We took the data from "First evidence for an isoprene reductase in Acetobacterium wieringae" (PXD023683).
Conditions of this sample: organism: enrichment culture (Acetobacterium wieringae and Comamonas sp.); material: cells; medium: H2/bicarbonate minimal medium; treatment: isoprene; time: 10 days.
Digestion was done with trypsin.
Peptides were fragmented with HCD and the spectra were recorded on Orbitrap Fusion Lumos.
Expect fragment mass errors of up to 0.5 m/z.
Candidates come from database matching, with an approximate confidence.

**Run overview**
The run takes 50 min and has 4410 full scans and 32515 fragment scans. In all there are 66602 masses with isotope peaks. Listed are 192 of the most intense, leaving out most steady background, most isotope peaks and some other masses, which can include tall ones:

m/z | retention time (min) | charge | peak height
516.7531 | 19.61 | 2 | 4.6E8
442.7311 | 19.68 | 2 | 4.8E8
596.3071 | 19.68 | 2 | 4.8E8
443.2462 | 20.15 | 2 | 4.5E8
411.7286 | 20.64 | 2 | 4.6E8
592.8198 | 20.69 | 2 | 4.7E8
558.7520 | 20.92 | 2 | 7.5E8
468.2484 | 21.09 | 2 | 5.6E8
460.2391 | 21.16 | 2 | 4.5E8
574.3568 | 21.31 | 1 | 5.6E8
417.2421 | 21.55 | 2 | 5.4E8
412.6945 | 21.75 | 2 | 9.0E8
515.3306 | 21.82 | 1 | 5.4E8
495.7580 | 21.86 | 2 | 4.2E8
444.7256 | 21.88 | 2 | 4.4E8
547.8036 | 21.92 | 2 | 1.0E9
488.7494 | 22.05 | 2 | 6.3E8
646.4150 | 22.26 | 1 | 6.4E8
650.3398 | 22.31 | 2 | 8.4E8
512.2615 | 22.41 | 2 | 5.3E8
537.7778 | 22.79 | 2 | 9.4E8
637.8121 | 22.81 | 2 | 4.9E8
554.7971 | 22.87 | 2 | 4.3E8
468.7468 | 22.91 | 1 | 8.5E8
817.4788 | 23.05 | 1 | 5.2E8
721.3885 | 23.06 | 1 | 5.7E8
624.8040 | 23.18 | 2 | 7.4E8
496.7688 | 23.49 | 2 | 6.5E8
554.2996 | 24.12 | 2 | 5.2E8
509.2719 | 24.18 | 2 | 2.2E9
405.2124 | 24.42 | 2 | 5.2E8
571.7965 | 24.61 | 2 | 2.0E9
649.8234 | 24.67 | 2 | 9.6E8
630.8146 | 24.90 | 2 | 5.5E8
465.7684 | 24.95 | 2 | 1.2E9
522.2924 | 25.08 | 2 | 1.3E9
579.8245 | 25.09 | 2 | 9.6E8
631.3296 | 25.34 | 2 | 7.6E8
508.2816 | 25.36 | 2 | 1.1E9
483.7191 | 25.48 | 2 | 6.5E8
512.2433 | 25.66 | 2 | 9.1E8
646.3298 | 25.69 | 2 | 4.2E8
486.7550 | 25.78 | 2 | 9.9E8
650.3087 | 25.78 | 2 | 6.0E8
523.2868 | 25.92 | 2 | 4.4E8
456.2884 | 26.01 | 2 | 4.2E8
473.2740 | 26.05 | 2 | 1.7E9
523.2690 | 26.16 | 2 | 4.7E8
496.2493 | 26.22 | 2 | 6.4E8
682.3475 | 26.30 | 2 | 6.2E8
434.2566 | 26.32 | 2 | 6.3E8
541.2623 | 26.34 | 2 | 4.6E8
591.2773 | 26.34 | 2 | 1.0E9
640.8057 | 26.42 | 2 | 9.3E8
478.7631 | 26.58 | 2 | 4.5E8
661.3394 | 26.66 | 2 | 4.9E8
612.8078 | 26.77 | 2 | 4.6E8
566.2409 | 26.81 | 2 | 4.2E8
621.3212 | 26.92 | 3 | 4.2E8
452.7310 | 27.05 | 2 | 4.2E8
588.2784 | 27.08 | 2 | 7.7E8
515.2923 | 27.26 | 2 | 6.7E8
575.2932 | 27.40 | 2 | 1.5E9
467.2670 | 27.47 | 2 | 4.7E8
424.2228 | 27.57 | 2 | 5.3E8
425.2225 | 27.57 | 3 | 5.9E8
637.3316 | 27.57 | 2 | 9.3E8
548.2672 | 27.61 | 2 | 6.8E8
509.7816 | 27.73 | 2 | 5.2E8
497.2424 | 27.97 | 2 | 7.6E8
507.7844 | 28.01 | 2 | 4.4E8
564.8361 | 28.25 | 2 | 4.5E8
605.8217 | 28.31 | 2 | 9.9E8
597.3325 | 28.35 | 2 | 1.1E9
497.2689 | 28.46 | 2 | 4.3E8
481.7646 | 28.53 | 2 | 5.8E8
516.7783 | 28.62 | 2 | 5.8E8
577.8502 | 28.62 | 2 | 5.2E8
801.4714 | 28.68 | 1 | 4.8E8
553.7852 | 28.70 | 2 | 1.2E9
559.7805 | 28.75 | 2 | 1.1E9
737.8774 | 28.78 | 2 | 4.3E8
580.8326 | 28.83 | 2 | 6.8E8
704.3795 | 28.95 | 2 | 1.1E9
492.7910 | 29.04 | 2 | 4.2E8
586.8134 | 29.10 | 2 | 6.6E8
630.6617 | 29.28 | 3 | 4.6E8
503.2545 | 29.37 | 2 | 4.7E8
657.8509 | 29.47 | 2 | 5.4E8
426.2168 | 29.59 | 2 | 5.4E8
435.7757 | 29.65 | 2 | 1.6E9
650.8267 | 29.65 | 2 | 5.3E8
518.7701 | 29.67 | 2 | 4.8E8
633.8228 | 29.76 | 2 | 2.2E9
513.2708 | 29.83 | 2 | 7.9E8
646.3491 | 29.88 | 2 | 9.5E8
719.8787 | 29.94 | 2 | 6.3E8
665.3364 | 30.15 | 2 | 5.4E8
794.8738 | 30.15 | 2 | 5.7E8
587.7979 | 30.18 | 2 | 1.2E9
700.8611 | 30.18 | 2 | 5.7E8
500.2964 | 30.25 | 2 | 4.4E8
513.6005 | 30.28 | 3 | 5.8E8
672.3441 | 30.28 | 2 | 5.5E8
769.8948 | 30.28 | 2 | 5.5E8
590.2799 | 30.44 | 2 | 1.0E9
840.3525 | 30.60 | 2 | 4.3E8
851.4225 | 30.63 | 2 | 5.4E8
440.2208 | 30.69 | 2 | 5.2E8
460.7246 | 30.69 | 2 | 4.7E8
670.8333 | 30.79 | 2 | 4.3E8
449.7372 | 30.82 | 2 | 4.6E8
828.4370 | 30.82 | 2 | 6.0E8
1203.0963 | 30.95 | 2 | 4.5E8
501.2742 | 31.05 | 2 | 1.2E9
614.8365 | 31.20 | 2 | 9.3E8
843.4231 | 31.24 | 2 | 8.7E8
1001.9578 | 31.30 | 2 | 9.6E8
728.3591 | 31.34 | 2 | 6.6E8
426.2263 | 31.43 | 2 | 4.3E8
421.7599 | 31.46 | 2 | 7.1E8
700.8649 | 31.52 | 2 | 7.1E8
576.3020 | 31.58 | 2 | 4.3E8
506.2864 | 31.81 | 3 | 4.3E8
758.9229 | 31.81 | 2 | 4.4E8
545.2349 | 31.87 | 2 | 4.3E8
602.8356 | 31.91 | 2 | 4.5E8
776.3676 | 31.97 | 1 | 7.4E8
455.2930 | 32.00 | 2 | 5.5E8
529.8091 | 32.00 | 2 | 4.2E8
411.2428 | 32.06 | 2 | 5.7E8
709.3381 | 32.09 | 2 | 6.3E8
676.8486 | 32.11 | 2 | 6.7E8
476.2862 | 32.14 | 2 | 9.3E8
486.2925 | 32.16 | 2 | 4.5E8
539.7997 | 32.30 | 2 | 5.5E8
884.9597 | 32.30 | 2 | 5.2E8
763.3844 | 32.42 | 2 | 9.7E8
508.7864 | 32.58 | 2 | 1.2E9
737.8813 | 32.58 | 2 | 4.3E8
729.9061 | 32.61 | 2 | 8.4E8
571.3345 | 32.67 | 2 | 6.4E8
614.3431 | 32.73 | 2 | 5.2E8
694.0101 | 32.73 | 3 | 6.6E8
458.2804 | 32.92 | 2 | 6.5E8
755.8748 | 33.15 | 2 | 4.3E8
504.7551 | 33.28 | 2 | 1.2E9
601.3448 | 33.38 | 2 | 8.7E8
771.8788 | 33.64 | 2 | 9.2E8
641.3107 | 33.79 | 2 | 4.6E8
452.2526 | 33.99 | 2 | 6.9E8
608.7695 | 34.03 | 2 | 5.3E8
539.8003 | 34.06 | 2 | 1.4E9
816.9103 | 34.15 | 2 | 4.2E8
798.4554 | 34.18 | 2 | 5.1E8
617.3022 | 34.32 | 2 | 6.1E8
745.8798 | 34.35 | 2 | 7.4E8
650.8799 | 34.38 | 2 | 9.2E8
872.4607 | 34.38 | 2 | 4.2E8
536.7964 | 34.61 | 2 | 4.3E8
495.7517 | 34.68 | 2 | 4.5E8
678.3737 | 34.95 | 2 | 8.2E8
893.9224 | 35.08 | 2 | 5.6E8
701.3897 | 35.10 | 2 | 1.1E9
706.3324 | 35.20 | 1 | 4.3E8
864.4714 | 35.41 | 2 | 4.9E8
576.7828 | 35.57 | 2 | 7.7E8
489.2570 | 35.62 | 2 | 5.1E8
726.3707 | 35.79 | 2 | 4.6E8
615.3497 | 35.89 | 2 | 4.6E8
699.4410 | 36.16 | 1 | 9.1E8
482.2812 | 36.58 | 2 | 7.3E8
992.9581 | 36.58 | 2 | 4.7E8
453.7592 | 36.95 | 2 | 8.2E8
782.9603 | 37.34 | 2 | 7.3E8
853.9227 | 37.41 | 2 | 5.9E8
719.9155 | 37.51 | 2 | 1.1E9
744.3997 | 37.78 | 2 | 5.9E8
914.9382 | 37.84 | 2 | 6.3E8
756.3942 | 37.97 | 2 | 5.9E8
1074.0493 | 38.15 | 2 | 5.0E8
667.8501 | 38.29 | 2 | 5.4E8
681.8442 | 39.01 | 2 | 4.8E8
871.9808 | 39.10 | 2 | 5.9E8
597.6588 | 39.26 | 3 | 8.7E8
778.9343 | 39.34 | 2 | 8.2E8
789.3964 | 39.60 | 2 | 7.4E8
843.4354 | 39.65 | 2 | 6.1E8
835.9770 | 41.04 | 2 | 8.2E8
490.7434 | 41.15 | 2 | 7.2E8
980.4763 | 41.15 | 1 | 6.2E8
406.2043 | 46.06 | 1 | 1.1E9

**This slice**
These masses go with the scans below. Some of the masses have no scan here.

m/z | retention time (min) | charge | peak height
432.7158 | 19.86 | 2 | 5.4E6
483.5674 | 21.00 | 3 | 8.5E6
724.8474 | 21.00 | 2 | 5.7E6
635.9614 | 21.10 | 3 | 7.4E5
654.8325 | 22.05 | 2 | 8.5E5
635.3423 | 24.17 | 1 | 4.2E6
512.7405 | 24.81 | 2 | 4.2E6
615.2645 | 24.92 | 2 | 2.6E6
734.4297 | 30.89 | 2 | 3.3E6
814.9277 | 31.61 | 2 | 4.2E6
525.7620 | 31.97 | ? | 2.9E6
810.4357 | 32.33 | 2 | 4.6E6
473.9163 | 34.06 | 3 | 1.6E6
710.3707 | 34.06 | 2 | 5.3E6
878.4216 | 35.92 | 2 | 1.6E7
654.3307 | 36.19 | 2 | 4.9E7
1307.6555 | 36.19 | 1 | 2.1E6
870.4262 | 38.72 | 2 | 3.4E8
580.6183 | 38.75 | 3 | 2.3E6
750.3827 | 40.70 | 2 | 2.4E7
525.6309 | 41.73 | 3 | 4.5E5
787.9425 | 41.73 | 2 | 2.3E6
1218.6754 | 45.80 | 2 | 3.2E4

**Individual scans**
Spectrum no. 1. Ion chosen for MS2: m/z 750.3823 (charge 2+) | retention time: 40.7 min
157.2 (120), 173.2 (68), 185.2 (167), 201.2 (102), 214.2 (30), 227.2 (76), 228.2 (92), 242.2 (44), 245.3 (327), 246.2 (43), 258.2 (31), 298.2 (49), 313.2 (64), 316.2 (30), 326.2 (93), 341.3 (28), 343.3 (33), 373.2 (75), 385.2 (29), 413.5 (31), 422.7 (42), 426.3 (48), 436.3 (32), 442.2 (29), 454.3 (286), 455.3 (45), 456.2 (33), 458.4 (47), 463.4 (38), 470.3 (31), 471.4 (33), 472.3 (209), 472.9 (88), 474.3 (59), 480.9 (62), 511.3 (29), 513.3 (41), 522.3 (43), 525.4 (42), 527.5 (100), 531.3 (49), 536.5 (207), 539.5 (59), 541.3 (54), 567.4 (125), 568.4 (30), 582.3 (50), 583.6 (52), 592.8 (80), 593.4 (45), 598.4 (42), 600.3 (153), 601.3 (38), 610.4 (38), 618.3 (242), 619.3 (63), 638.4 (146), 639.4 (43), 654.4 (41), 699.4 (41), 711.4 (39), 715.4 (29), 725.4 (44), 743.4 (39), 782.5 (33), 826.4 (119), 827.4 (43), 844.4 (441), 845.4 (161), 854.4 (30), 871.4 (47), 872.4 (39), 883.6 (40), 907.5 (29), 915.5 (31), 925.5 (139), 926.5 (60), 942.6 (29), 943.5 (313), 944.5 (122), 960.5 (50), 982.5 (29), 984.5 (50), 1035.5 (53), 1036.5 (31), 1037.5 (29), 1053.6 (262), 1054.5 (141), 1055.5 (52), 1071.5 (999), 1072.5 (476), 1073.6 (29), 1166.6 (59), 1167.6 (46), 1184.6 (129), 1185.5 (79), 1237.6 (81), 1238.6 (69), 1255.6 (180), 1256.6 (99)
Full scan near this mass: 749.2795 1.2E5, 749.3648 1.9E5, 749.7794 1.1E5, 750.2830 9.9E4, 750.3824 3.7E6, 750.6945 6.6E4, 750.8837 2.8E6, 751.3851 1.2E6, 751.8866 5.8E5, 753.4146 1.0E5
Best candidate: AEGDTGSPEVQIALL, probability 0.99
Annotation: 245.3 y2; 316.2 y3; 201.2 b2; 258.2 b3; 373.2 b4; 474.3 b5; 531.3 b6; 618.3 b7; 715.4 b8; 844.4 b9; 943.5 b10; 1071.5 b11; 1184.6 b12; 1255.6 b13; 228.2 y2-NH3; 539.5 y5-H2O; 638.4 y6-H2O; 513.3 b6-H2O; 600.3 b7-H2O; 826.4 b9-H2O; 925.5 b10-H2O; 1053.6 b11-H2O; 1166.6 b12-H2O; 1237.6 b13-H2O; 173.2 a2; 915.5 a10; 601.3 b7-H2O 13C; 619.3 b7 13C; 827.4 b9-H2O 13C; 845.4 b9 13C; 926.5 b10-H2O 13C; 944.5 b10 13C; 1072.5 b11 13C; 1185.5 b12 13C; 1256.6 b13 13C

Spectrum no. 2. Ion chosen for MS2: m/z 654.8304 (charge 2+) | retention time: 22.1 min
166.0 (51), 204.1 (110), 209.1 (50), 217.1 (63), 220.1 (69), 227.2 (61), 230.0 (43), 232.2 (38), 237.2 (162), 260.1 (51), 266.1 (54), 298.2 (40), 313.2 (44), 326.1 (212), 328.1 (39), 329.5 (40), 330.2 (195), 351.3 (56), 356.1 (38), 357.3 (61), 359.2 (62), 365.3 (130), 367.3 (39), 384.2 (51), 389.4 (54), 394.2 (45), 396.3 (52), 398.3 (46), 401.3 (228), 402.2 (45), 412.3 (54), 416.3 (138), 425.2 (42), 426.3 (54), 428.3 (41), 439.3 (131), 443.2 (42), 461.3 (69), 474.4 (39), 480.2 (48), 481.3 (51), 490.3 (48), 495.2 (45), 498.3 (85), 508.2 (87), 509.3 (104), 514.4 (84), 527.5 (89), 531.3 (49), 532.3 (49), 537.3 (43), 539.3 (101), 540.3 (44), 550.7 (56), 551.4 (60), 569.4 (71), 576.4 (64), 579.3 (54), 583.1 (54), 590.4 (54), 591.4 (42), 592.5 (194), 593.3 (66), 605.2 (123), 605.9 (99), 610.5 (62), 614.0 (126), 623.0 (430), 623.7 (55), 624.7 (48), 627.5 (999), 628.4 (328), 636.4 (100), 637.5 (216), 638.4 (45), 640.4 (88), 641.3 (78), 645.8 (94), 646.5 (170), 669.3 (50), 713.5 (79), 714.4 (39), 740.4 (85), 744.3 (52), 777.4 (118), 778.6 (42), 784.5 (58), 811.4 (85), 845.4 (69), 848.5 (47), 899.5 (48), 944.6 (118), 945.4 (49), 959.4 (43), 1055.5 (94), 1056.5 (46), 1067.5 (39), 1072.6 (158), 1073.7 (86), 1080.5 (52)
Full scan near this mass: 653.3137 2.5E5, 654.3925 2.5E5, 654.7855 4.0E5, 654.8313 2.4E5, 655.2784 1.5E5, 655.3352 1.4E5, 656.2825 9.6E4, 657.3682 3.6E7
Best candidate: VHQVTNVDGPDK, probability 0.90
Annotation: 359.2 y3; 416.3 y4; 531.3 y5; 744.3 y7; 845.4 y8; 944.6 y9; 1072.6 y10; 237.2 b2; 365.3 b3; 398.3 y4-H2O; 1055.5 y10-NH3; 209.1 a2; 645.8 precursor-H2O(2+); 945.4 y9 13C; 1056.5 y10-NH3 13C; 1073.7 y10 13C

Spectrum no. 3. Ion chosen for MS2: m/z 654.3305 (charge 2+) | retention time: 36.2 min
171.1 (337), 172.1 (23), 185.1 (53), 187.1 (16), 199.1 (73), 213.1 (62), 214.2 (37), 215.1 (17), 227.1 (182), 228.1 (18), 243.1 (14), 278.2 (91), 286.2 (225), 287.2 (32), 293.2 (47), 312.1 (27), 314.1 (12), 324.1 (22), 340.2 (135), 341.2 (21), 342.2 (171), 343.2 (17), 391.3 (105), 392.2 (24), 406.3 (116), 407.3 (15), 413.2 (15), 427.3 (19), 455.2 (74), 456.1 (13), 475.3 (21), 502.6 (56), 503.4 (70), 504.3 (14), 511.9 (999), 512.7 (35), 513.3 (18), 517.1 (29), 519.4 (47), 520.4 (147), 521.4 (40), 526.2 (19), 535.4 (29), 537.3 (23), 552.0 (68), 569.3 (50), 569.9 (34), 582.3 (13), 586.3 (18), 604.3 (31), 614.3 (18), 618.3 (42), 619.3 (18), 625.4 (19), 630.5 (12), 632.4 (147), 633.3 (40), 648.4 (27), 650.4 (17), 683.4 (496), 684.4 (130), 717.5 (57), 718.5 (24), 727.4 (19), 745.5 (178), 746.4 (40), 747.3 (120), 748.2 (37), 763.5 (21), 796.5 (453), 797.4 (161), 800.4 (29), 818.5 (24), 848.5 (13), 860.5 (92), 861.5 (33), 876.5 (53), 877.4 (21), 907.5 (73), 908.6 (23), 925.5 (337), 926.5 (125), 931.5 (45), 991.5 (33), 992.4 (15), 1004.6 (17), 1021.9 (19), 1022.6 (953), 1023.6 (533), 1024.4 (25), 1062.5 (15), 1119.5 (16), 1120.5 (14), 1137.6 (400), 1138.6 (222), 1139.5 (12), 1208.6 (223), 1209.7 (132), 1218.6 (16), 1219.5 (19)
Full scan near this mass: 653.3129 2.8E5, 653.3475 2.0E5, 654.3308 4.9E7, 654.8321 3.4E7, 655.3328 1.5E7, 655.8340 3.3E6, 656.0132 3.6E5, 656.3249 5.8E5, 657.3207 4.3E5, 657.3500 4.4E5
Best candidate: VADPEIYELMK, probability 0.99
Annotation: 278.2 y2; 391.3 y3; 520.4 y4; 683.4 y5; 342.2 y5(2+); 796.5 y6; 925.5 y7; 1022.6 y8; 511.9 y8(2+); 1137.6 y9; 1208.6 y10; 171.1 b2; 286.2 b3; 625.4 b6; 907.5 y7-H2O; 392.2 y3 13C; 521.4 y4 13C; 684.4 y5 13C; 797.4 y6 13C; 926.5 y7 13C; 1023.6 y8 13C; 1138.6 y9 13C; 1209.7 y10 13C

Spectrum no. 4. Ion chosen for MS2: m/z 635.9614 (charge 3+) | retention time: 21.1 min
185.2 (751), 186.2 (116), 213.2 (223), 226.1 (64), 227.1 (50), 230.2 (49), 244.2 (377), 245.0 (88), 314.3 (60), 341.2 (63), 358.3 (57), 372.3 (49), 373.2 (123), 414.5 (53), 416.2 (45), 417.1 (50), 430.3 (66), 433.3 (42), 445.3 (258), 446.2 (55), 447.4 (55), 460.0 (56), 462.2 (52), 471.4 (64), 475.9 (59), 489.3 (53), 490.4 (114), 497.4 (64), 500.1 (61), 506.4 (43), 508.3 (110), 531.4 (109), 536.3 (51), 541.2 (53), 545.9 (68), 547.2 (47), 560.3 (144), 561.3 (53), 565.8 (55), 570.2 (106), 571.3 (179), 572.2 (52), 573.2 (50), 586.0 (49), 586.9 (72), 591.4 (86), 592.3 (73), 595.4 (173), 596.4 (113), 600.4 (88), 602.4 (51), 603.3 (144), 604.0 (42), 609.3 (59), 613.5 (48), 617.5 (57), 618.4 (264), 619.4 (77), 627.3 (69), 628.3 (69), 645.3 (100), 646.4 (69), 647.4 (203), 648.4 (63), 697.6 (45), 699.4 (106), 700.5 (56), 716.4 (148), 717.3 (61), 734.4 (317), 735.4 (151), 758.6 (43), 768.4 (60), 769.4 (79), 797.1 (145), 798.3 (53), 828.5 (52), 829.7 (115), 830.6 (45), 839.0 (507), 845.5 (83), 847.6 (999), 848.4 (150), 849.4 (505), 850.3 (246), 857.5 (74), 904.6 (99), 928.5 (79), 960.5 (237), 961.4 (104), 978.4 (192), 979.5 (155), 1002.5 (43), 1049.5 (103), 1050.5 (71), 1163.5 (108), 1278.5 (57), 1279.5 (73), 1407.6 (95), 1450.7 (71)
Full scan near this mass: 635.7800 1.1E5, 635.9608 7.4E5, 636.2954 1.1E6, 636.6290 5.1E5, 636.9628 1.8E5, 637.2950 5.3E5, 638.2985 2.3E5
Best candidate: VITGKEDNAEDSSDSNPK, probability 0.99
Annotation: 244.2 y2; 358.3 y3; 445.3 y4; 560.3 y5; 647.4 y6; 734.4 y7; 849.4 y8; 978.4 y9; 1049.5 y10; 1163.5 y11; 1278.5 y12; 1407.6 y13; 768.4 y14(2+); 797.1 y15(2+); 847.6 y16(2+); 603.3 y17(3+); 213.2 b2; 314.3 b3; 372.3 b7(2+); 857.5 b8; 928.5 b9; 586.9 b11(2+); 341.2 y3-NH3; 716.4 y7-H2O; 185.2 a2; 471.4 a5; 600.4 a6; 446.2 y4 13C; 561.3 y5 13C; 648.4 y6 13C; 735.4 y7 13C; 850.3 y8 13C; 1050.5 y10 13C

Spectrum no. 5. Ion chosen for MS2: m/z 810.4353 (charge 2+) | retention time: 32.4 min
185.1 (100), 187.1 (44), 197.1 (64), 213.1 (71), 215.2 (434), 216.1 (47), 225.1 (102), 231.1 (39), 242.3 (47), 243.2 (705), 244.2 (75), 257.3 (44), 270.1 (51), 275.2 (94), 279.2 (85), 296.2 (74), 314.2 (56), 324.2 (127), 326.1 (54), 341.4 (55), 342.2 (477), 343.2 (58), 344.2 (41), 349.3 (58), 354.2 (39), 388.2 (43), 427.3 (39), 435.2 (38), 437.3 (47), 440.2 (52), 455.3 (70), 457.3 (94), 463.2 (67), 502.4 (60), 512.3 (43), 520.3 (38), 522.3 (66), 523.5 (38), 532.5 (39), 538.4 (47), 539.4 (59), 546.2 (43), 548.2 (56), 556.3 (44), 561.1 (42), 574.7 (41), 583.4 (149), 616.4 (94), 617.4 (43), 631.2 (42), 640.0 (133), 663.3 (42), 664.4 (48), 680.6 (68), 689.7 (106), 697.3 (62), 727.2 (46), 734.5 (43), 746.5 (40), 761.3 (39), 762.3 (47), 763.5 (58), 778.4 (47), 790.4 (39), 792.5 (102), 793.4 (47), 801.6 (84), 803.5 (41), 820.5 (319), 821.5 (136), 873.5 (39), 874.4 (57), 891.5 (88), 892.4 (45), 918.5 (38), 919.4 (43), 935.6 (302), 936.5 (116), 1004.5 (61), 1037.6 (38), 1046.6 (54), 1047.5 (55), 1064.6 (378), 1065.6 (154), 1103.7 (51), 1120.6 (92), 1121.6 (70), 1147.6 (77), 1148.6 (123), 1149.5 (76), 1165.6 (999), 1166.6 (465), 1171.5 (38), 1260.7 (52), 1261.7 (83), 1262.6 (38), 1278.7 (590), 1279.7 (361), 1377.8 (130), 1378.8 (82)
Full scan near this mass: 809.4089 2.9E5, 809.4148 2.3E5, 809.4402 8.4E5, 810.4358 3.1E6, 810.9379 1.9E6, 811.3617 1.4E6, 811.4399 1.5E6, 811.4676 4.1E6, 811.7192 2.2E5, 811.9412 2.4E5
Best candidate: ELVITEDGFNNIKK, probability 0.99
Annotation: 275.2 y2; 502.4 y4; 616.4 y5; 763.5 y6; 820.5 y7; 935.6 y8; 1064.6 y9; 1165.6 y10; 583.4 y10(2+); 1278.7 y11; 640.0 y11(2+); 1377.8 y12; 689.7 y12(2+); 243.2 b2; 342.2 b3; 455.3 b4; 556.3 b5; 1004.5 b9; 257.3 y2-H2O; 803.5 y7-NH3; 918.5 y8-NH3; 1046.6 y9-H2O; 1047.5 y9-NH3; 1147.6 y10-H2O; 1148.6 y10-NH3; 1260.7 y11-H2O; 1261.7 y11-NH3; 225.1 b2-H2O; 324.2 b3-H2O; 437.3 b4-H2O; 538.4 b5-H2O; 215.2 a2; 314.2 a3; 427.3 a4; 801.6 precursor-H2O(2+); 617.4 y5 13C; 821.5 y7 13C; 936.5 y8 13C; 1065.6 y9 13C; 1149.5 y10-NH3 13C; 1166.6 y10 13C; 1262.6 y11-NH3 13C; 1279.7 y11 13C; 1378.8 y12 13C

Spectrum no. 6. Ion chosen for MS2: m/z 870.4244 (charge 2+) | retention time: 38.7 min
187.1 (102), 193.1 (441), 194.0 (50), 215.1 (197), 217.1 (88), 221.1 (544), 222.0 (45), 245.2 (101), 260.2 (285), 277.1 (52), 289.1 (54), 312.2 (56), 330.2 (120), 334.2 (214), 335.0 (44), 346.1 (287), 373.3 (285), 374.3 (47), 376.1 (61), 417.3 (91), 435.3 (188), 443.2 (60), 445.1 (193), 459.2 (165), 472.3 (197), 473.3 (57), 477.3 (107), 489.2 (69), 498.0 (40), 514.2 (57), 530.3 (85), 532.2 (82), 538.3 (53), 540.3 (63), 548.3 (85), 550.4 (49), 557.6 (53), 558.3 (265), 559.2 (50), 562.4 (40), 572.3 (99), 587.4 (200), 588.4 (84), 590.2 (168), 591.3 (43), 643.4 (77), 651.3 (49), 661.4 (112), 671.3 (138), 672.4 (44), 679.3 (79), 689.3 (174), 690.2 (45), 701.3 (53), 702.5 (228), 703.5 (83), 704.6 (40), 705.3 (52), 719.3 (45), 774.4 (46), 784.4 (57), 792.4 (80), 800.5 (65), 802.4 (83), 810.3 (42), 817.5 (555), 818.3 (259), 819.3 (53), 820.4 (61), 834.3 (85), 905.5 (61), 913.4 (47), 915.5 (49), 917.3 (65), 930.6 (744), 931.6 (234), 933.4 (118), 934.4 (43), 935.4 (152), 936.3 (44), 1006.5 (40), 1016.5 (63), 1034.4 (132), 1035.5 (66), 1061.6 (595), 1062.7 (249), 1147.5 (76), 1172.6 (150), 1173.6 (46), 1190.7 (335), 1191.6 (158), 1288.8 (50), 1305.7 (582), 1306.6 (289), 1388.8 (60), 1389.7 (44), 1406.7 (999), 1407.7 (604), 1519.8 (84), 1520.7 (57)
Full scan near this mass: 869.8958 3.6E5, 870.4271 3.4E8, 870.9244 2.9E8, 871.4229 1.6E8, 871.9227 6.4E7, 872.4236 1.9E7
Best candidate: GYITDEMLDDDVILK, probability 0.99
Annotation: 260.2 y2; 373.3 y3; 472.3 y4; 587.4 y5; 702.5 y6; 817.5 y7; 930.6 y8; 1061.6 y9; 1190.7 y10; 1305.7 y11; 1406.7 y12; 1519.8 y13; 221.1 b2; 334.2 b3; 435.3 b4; 550.4 b5; 679.3 b6; 810.3 b7; 800.5 y7-NH3; 913.4 y8-NH3; 1172.6 y10-H2O; 417.3 b4-H2O; 532.2 b5-H2O; 661.4 b6-H2O; 792.4 b7-H2O; 905.5 b8-H2O; 193.1 a2; 651.3 a6; 374.3 y3 13C; 473.3 y4 13C; 588.4 y5 13C; 703.5 y6 13C; 818.3 y7 13C; 931.6 y8 13C; 1062.7 y9 13C; 1191.6 y10 13C; 1306.6 y11 13C; 1407.7 y12 13C; 1520.7 y13 13C

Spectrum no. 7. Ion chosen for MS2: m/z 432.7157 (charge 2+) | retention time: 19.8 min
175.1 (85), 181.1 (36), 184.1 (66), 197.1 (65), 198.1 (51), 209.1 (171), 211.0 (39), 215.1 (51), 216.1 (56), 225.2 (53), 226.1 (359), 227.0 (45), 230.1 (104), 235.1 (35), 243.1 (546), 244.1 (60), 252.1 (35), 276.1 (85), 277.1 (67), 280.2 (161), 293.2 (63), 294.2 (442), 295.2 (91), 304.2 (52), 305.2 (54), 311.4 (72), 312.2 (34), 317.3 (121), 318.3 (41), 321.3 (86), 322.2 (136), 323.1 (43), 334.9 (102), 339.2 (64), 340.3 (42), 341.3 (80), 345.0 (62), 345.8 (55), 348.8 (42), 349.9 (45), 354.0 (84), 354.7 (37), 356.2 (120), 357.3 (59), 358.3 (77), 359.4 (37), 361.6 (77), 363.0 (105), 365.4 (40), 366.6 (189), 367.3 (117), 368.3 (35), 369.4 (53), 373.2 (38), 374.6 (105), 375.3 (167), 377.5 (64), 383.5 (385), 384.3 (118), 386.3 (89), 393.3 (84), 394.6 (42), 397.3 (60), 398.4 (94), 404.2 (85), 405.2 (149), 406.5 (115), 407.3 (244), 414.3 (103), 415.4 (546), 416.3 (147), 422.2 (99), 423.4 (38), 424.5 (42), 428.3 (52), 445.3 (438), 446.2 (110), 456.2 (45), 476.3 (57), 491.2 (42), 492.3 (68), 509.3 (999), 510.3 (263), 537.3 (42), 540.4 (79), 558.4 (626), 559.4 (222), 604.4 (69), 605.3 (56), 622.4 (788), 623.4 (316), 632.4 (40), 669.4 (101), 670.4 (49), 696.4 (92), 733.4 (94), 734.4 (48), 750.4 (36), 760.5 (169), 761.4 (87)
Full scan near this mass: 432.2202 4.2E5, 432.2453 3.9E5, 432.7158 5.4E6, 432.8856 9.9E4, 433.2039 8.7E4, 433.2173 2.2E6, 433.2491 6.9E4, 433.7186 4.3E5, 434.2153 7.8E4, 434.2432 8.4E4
Best candidate: NQLSQM[Oxidation]K, probability 0.80
Annotation: 294.2 y2; 422.2 y3; 509.3 y4; 622.4 y5; 750.4 y6; 243.1 b2; 356.2 b3; 276.1 y2-H2O; 404.2 y3-H2O; 405.2 y3-NH3; 491.2 y4-H2O; 492.3 y4-NH3; 604.4 y5-H2O; 733.4 y6-NH3; 225.2 b2-H2O; 226.1 b2-NH3; 339.2 b3-NH3; 215.1 a2; 423.4 y3 13C; 510.3 y4 13C; 623.4 y5 13C; 734.4 y6-NH3 13C

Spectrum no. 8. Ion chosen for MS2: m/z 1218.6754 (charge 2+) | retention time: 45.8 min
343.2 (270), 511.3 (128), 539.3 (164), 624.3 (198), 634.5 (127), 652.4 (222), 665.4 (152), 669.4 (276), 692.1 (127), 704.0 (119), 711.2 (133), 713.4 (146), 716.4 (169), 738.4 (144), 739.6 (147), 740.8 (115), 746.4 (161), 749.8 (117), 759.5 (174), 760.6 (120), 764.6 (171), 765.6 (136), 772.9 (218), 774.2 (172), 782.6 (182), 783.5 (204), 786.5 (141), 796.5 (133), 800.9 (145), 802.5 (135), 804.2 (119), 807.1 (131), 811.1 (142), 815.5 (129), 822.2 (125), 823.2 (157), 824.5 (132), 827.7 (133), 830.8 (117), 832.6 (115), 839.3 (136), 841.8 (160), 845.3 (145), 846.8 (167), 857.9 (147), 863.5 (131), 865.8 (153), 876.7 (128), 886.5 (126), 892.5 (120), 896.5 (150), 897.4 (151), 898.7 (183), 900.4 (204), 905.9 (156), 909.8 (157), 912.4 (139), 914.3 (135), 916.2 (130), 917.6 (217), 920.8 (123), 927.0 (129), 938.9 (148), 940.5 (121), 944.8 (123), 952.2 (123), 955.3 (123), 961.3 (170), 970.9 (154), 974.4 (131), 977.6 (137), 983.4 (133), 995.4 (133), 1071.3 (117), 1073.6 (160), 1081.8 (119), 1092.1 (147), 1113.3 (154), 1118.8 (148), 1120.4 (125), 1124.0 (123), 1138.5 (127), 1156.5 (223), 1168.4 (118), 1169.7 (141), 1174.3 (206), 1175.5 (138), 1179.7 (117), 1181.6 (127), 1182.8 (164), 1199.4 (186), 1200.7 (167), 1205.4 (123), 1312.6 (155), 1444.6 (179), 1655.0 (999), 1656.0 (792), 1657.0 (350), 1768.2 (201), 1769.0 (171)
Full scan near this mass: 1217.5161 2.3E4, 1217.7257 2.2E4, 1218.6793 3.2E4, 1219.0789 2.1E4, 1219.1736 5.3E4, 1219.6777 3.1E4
Best candidate: GTAIVNLLPLEEGEQIATMIPVK, probability 0.45
Annotation: 759.5 y7; 1444.6 y13; 1655.0 y15; 1768.2 y16; 669.4 b7; 782.6 b8; 1169.7 y11-NH3; 539.3 b6-NH3; 652.4 b7-NH3; 764.6 b8-H2O; 343.2 b4 or y3; 1656.0 y15 13C; 1769.0 y16 13C

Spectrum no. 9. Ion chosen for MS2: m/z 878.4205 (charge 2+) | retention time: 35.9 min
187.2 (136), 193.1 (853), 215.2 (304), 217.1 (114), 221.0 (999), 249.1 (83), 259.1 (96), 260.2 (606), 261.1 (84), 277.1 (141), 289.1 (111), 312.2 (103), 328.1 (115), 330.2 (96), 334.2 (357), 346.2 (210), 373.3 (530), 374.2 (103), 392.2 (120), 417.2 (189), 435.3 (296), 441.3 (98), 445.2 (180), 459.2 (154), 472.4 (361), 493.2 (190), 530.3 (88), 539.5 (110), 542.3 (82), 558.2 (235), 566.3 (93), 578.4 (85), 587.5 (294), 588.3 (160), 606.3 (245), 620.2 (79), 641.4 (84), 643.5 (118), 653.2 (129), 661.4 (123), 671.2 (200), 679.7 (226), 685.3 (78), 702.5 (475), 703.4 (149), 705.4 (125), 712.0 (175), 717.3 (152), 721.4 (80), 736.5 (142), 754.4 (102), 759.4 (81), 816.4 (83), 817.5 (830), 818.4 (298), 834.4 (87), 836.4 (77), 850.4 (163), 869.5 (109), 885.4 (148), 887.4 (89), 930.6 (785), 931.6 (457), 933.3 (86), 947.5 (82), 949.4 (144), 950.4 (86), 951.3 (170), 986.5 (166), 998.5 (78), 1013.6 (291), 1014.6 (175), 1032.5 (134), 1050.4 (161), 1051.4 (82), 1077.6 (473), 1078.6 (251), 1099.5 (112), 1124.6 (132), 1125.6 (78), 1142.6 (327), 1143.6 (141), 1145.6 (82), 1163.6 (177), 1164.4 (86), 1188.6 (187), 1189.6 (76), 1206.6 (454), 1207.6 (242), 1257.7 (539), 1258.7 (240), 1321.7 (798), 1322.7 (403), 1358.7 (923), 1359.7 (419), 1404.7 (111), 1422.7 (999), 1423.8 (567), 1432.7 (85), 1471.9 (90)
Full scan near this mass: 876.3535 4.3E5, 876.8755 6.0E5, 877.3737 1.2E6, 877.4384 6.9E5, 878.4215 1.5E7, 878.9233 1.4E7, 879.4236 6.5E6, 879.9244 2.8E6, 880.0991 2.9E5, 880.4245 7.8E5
Compared with scan 6, the neutral mass is about 15.99 Da heavier. The peaks in common include scan 6's b4, y2, y3, y4, y5, y6, y7 and y8. Moved by the same mass: that scan's y9 to 1077.6, y10 to 1206.6, y11 to 1321.7, y12 to 1422.7.
Best candidate: GYITDEM[Oxidation]LDDDVILK, probability 0.99
Annotation: 260.2 y2; 373.3 y3; 472.4 y4; 587.5 y5; 702.5 y6; 817.5 y7; 930.6 y8; 1077.6 y9; 539.5 y9(2+); 1206.6 y10; 1321.7 y11; 1422.7 y12; 712.0 y12(2+); 221.0 b2; 334.2 b3; 435.3 b4; 685.3 y6-NH3; 1188.6 y10-H2O; 1404.7 y12-H2O; 417.2 b4-H2O; 661.4 b6-H2O; 193.1 a2; 869.5 precursor-H2O(2+); 374.2 y3 13C; 703.4 y6 13C; 818.4 y7 13C; 931.6 y8 13C; 1078.6 y9 13C; 1207.6 y10 13C; 1322.7 y11 13C; 1423.8 y12 13C

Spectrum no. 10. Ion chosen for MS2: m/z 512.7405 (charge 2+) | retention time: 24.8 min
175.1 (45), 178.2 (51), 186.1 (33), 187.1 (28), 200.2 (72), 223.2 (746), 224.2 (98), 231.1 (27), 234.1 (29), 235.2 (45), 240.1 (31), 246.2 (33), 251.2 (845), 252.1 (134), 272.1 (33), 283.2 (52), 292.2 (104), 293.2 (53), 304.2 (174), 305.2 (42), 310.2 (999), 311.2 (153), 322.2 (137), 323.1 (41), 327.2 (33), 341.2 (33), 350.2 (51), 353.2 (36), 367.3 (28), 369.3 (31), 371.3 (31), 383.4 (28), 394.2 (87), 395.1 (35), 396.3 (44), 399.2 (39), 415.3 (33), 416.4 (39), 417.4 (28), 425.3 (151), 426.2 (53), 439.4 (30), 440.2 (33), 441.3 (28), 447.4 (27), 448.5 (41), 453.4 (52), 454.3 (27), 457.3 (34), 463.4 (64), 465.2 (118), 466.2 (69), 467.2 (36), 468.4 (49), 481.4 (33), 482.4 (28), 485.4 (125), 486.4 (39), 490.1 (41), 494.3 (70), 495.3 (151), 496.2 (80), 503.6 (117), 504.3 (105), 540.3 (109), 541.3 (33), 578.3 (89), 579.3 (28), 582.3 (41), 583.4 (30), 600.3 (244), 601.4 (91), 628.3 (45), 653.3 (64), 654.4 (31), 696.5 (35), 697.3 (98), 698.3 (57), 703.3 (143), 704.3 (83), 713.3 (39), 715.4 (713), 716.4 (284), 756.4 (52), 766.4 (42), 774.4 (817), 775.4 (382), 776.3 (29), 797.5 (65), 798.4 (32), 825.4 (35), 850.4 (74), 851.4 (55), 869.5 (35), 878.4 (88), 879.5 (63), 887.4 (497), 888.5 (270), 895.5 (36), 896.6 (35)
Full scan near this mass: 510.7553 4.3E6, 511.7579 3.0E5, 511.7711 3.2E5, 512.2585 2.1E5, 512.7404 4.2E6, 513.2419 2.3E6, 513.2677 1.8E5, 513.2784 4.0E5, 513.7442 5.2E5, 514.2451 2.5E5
Best candidate: HLAYDDYK, probability 0.99
Annotation: 310.2 y2; 425.3 y3; 540.3 y4; 703.3 y5; 774.4 y6; 887.4 y7; 251.2 b2; 322.2 b3; 485.4 b4; 600.3 b5; 715.4 b6; 878.4 b7; 292.2 y2-H2O; 756.4 y6-H2O; 304.2 b3-H2O; 582.3 b5-H2O; 697.3 b6-H2O; 223.2 a2; 426.2 y3 13C; 486.4 b4 13C; 541.3 y4 13C; 601.4 b5 13C; 698.3 b6-H2O 13C; 704.3 y5 13C; 716.4 b6 13C; 775.4 y6 13C; 879.5 b7 13C; 888.5 y7 13C

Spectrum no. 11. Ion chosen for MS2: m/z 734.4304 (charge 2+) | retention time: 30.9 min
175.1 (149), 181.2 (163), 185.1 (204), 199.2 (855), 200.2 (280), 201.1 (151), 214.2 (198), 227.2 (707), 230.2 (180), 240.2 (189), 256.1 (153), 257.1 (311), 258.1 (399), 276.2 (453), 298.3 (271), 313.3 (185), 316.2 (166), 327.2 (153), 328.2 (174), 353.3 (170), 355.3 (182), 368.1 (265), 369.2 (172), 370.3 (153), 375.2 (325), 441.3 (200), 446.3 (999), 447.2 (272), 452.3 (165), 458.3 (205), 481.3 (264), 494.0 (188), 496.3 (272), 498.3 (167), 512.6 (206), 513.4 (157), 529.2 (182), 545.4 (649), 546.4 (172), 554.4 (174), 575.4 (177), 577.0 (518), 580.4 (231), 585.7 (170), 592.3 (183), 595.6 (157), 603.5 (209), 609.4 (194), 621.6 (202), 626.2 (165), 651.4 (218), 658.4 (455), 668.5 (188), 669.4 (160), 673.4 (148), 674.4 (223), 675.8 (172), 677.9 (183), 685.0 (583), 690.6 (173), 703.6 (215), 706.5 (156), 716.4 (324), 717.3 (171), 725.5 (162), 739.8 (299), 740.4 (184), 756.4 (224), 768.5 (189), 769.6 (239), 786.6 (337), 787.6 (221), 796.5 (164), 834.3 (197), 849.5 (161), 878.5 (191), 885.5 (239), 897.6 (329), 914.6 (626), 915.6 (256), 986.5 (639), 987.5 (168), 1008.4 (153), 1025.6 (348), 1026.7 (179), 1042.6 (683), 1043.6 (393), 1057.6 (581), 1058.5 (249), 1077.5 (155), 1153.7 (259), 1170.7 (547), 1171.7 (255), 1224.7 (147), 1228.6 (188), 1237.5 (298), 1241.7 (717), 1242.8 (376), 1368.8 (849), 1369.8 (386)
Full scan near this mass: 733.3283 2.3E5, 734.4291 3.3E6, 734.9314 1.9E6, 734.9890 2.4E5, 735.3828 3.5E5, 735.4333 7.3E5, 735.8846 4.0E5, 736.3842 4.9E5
Best candidate: LLAQQQQLVAVEK, probability 0.99
Annotation: 276.2 y2; 375.2 y3; 446.3 y4; 545.4 y5; 658.4 y6; 786.6 y7; 914.6 y8; 1042.6 y9; 1170.7 y10; 1241.7 y11; 621.6 y11(2+); 677.9 y12(2+); 227.2 b2; 298.3 b3; 554.4 b5; 768.5 y7-H2O; 1153.7 y10-NH3; 1224.7 y11-NH3; 199.2 a2; 725.5 precursor-H2O(2+); 447.2 y4 13C; 546.4 y5 13C; 787.6 y7 13C; 915.6 y8 13C; 1043.6 y9 13C; 1171.7 y10 13C; 1242.8 y11 13C

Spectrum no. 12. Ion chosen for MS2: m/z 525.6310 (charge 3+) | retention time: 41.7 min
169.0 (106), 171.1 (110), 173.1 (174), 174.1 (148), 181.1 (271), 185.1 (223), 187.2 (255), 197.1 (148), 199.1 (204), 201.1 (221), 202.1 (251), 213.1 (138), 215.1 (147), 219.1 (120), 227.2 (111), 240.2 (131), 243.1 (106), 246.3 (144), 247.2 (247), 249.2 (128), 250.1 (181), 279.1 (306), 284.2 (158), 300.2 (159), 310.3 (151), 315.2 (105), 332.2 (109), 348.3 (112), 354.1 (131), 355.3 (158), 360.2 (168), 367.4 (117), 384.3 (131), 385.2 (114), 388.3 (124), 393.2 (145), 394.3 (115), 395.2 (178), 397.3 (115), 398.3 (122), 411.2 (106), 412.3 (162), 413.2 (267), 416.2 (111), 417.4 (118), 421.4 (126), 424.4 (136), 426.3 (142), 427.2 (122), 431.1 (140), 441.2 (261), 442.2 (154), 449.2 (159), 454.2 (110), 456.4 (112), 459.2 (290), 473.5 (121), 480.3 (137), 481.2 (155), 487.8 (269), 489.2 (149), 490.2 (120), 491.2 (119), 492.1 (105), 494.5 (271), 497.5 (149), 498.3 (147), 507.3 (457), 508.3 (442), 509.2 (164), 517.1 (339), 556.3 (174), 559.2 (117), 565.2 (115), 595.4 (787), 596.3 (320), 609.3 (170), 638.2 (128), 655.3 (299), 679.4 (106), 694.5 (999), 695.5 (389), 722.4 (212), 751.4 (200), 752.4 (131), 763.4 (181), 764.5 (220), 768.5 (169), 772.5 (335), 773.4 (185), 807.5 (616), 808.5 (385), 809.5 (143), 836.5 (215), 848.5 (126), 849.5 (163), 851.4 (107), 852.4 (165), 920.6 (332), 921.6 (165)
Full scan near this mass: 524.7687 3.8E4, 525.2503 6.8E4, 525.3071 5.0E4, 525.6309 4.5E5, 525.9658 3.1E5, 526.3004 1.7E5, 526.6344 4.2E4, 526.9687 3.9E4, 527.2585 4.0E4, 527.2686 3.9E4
Best candidate: NSADAPVLIVTTFVK, probability 0.99
Annotation: 246.3 y2; 393.2 y3; 595.4 y5; 694.5 y6; 807.5 y7; 920.6 y8; 202.1 b2; 459.2 b5; 556.3 b6; 655.3 b7; 768.5 b8; 185.1 b2-NH3; 441.2 b5-H2O or b9(2+); 596.3 y5 13C; 695.5 y6 13C; 808.5 y7 13C; 921.6 y8 13C

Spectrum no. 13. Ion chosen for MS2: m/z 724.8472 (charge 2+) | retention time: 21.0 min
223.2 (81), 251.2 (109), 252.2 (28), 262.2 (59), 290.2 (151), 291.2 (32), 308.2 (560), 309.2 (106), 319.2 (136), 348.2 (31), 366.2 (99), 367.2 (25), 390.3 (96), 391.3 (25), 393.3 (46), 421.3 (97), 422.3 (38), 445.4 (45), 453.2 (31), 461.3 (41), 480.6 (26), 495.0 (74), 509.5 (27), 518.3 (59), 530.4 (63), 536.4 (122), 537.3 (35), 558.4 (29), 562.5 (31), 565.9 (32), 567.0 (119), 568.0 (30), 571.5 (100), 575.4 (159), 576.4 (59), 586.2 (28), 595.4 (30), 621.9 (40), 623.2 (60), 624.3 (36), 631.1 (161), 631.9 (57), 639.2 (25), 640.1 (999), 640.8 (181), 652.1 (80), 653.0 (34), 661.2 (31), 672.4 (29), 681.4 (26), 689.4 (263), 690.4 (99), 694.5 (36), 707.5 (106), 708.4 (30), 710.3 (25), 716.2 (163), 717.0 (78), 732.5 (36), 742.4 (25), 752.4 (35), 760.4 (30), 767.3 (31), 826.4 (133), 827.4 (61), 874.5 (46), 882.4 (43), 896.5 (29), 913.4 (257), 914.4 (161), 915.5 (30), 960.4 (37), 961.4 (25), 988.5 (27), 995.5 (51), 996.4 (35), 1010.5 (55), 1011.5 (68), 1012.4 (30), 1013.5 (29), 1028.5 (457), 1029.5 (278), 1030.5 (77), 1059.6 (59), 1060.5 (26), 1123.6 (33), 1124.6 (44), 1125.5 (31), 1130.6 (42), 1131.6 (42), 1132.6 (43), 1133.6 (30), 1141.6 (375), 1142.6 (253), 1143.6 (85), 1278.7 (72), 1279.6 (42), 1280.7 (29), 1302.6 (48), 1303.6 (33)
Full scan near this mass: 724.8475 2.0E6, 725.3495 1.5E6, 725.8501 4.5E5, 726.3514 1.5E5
Best candidate: AVHLDSHNGGAAGDK, probability 0.99
Annotation: 262.2 y2; 319.2 y3; 390.3 y4; 461.3 y5; 575.4 y7; 826.4 y9; 913.4 y10; 1028.5 y11; 1141.6 y12; 571.5 y12(2+); 1278.7 y13; 640.1 y13(2+); 308.2 b3; 421.3 b4; 536.4 b5; 760.4 b7; 874.5 b8; 988.5 b10; 1059.6 b11; 1130.6 b12; 1302.6 b14; 652.1 b14(2+); 672.4 y8-NH3; 896.5 y10-NH3; 1010.5 y11-H2O; 1011.5 y11-NH3; 1123.6 y12-H2O; 1124.6 y12-NH3; 631.1 y13-H2O(2+); 290.2 b3-H2O; 742.4 b7-H2O; 393.3 a4; 595.4 a6; 689.4 y8 or y14(2+); 716.2 precursor-H2O(2+); 391.3 y4 13C; 422.3 b4 13C; 537.3 b5 13C; 576.4 y7 13C; 827.4 y9 13C; 1012.4 y11-NH3 13C; 1029.5 y11 13C; 1060.5 b11 13C; 1125.5 y12-NH3 13C; 1142.6 y12 13C; 1279.6 y13 13C; 1303.6 b14 13C

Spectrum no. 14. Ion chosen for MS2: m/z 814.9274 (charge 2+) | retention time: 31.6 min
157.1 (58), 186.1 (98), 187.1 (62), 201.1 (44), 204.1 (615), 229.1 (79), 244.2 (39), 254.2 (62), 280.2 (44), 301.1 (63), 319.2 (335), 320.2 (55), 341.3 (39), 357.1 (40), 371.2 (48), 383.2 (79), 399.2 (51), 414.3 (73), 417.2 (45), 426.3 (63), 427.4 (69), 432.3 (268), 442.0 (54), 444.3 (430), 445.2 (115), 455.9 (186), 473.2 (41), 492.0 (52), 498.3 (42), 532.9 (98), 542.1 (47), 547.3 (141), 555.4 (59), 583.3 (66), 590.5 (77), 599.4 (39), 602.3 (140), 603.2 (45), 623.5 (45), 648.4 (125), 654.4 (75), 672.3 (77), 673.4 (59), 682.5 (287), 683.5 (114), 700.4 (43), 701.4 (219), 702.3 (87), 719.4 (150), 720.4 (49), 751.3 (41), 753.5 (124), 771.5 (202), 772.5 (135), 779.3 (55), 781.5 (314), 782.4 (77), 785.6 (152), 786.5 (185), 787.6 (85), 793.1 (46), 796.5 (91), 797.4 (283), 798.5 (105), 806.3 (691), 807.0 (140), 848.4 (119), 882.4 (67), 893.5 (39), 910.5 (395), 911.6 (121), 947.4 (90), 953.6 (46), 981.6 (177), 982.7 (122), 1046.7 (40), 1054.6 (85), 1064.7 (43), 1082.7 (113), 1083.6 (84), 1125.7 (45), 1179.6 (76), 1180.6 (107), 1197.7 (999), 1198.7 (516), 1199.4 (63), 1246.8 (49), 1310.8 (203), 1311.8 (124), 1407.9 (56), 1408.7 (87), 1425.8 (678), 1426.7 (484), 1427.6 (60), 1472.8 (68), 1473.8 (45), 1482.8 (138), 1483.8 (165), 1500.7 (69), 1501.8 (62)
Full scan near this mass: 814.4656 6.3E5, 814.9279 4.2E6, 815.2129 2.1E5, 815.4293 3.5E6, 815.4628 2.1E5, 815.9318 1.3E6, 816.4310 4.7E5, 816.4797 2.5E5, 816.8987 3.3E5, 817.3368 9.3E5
Best candidate: RPESLVVEATDLDGK, probability 0.99
Annotation: 204.1 y2; 319.2 y3; 432.3 y4; 547.3 y5; 648.4 y6; 719.4 y7; 848.4 y8; 947.4 y9; 1046.7 y10; 1246.8 y12; 1472.8 y14; 254.2 b2; 383.2 b3; 583.3 b5; 682.5 b6; 781.5 b7; 910.5 b8; 455.9 b8(2+); 981.6 b9; 1082.7 b10; 1197.7 b11; 1310.8 b12; 1425.8 b13; 1482.8 b14; 186.1 y2-H2O; 301.1 y3-H2O; 414.3 y4-H2O; 701.4 y7-H2O; 893.5 b8-NH3; 1064.7 b10-H2O; 1179.6 b11-H2O; 1180.6 b11-NH3; 1408.7 b13-NH3; 555.4 a5; 654.4 a6; 753.5 a7; 953.6 a9; 1054.6 a10; 806.3 precursor-H2O(2+); 683.5 b6 13C; 702.3 y7-H2O 13C; 720.4 y7 13C; 782.4 b7 13C; 911.6 b8 13C; 982.7 b9 13C; 1083.6 b10 13C; 1198.7 b11 13C; 1311.8 b12 13C; 1426.7 b13 13C; 1473.8 y14 13C

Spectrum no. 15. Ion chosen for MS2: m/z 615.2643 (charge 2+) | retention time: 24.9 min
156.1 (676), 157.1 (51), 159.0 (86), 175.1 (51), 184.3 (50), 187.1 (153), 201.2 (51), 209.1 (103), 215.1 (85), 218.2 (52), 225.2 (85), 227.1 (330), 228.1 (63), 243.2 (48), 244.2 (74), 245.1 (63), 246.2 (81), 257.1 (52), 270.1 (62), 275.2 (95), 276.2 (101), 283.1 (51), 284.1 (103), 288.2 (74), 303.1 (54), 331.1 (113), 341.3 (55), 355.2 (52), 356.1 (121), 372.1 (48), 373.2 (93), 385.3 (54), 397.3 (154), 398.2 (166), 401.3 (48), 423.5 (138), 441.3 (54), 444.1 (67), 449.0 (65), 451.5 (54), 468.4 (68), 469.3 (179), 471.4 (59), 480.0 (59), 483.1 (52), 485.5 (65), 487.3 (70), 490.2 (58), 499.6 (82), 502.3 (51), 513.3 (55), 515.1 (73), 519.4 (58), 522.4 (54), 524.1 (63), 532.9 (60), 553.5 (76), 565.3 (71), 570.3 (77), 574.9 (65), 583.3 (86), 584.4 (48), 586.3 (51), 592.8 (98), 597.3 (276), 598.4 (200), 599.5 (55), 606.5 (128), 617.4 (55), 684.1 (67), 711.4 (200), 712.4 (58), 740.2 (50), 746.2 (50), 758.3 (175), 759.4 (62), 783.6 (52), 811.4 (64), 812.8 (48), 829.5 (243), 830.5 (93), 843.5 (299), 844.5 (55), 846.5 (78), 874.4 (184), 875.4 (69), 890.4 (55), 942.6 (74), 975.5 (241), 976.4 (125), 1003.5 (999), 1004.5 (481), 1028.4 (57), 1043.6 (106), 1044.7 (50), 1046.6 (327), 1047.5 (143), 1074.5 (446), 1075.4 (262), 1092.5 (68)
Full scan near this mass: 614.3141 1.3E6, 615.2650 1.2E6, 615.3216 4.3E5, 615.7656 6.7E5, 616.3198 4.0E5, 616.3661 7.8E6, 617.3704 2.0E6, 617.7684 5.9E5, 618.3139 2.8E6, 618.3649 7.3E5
Best candidate: YFRDEYEAH, probability 0.95
Annotation: 156.1 y1; 227.1 y2; 356.1 y3; 711.4 b5; 874.4 b6; 1003.5 b7; 1074.5 b8; 209.1 y2-H2O; 565.3 b4-NH3; 283.1 a2; 975.5 a7; 606.5 precursor-H2O(2+); 712.4 b5 13C; 875.4 b6 13C; 1004.5 b7 13C; 1075.4 b8 13C

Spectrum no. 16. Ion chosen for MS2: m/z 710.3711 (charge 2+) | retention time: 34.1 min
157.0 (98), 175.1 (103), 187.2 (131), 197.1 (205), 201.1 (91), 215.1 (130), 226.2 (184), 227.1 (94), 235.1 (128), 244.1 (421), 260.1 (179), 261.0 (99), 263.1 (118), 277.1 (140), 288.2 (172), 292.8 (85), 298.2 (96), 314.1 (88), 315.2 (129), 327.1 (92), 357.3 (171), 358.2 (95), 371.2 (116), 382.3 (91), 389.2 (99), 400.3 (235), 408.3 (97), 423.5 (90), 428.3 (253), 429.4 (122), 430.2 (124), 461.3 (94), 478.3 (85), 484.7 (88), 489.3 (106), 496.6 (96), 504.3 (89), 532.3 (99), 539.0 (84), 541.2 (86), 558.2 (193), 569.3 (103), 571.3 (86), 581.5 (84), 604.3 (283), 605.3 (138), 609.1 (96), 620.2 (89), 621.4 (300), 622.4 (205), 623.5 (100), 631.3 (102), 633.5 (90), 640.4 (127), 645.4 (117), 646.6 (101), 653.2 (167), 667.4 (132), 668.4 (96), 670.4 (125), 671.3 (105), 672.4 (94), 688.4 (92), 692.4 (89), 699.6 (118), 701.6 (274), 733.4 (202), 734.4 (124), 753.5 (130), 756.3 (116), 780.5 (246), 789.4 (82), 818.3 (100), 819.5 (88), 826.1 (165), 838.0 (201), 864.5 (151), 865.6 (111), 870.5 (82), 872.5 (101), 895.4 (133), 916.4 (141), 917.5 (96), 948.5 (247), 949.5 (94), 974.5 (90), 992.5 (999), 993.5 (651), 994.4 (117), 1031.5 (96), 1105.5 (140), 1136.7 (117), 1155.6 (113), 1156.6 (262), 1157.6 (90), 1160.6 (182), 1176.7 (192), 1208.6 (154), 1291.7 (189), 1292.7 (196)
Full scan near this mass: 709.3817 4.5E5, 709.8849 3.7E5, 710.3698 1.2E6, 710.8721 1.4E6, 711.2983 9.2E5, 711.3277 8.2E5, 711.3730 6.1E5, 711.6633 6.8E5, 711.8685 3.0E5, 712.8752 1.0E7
Best candidate: KDALPDIYDEIK, probability 0.99
Annotation: 260.1 y2; 389.2 y3; 504.3 y4; 667.4 y5; 780.5 y6; 895.4 y7; 992.5 y8; 1105.5 y9; 1176.7 y10; 1291.7 y11; 244.1 b2; 315.2 b3; 428.3 b4; 640.4 b6; 753.5 b7; 916.4 b8; 1031.5 b9; 1160.6 b10; 371.2 y3-H2O; 974.5 y8-H2O; 226.2 b2-H2O; 298.2 b3-NH3; 400.3 a4; 701.6 precursor-H2O(2+); 917.5 b8 13C; 993.5 y8 13C

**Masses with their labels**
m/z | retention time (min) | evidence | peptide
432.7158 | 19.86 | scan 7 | NQLSQM[Oxidation]K (uncertain)
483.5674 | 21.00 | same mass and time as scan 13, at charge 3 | AVHLDSHNGGAAGDK
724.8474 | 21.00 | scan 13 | AVHLDSHNGGAAGDK
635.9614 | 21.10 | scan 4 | VITGKEDNAEDSSDSNPK
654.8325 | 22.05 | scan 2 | VHQVTNVDGPDK
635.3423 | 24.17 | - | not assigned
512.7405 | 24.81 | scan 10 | HLAYDDYK
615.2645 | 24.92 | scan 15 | YFRDEYEAH
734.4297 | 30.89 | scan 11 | LLAQQQQLVAVEK
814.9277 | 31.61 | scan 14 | RPESLVVEATDLDGK
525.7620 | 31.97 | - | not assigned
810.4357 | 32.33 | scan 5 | ELVITEDGFNNIKK
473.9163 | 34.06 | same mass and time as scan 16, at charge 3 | KDALPDIYDEIK
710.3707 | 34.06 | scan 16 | KDALPDIYDEIK
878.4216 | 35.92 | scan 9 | GYITDEM[Oxidation]LDDDVILK
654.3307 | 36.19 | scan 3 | VADPEIYELMK
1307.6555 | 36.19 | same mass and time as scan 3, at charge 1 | VADPEIYELMK
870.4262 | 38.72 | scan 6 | GYITDEMLDDDVILK
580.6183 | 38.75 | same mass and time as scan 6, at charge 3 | GYITDEMLDDDVILK
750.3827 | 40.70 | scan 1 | AEGDTGSPEVQIALL
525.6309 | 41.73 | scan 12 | NSADAPVLIVTTFVK
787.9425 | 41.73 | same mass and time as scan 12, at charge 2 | NSADAPVLIVTTFVK
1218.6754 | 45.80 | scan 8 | GTAIVNLLPLEEGEQIATMIPVK (only a guess)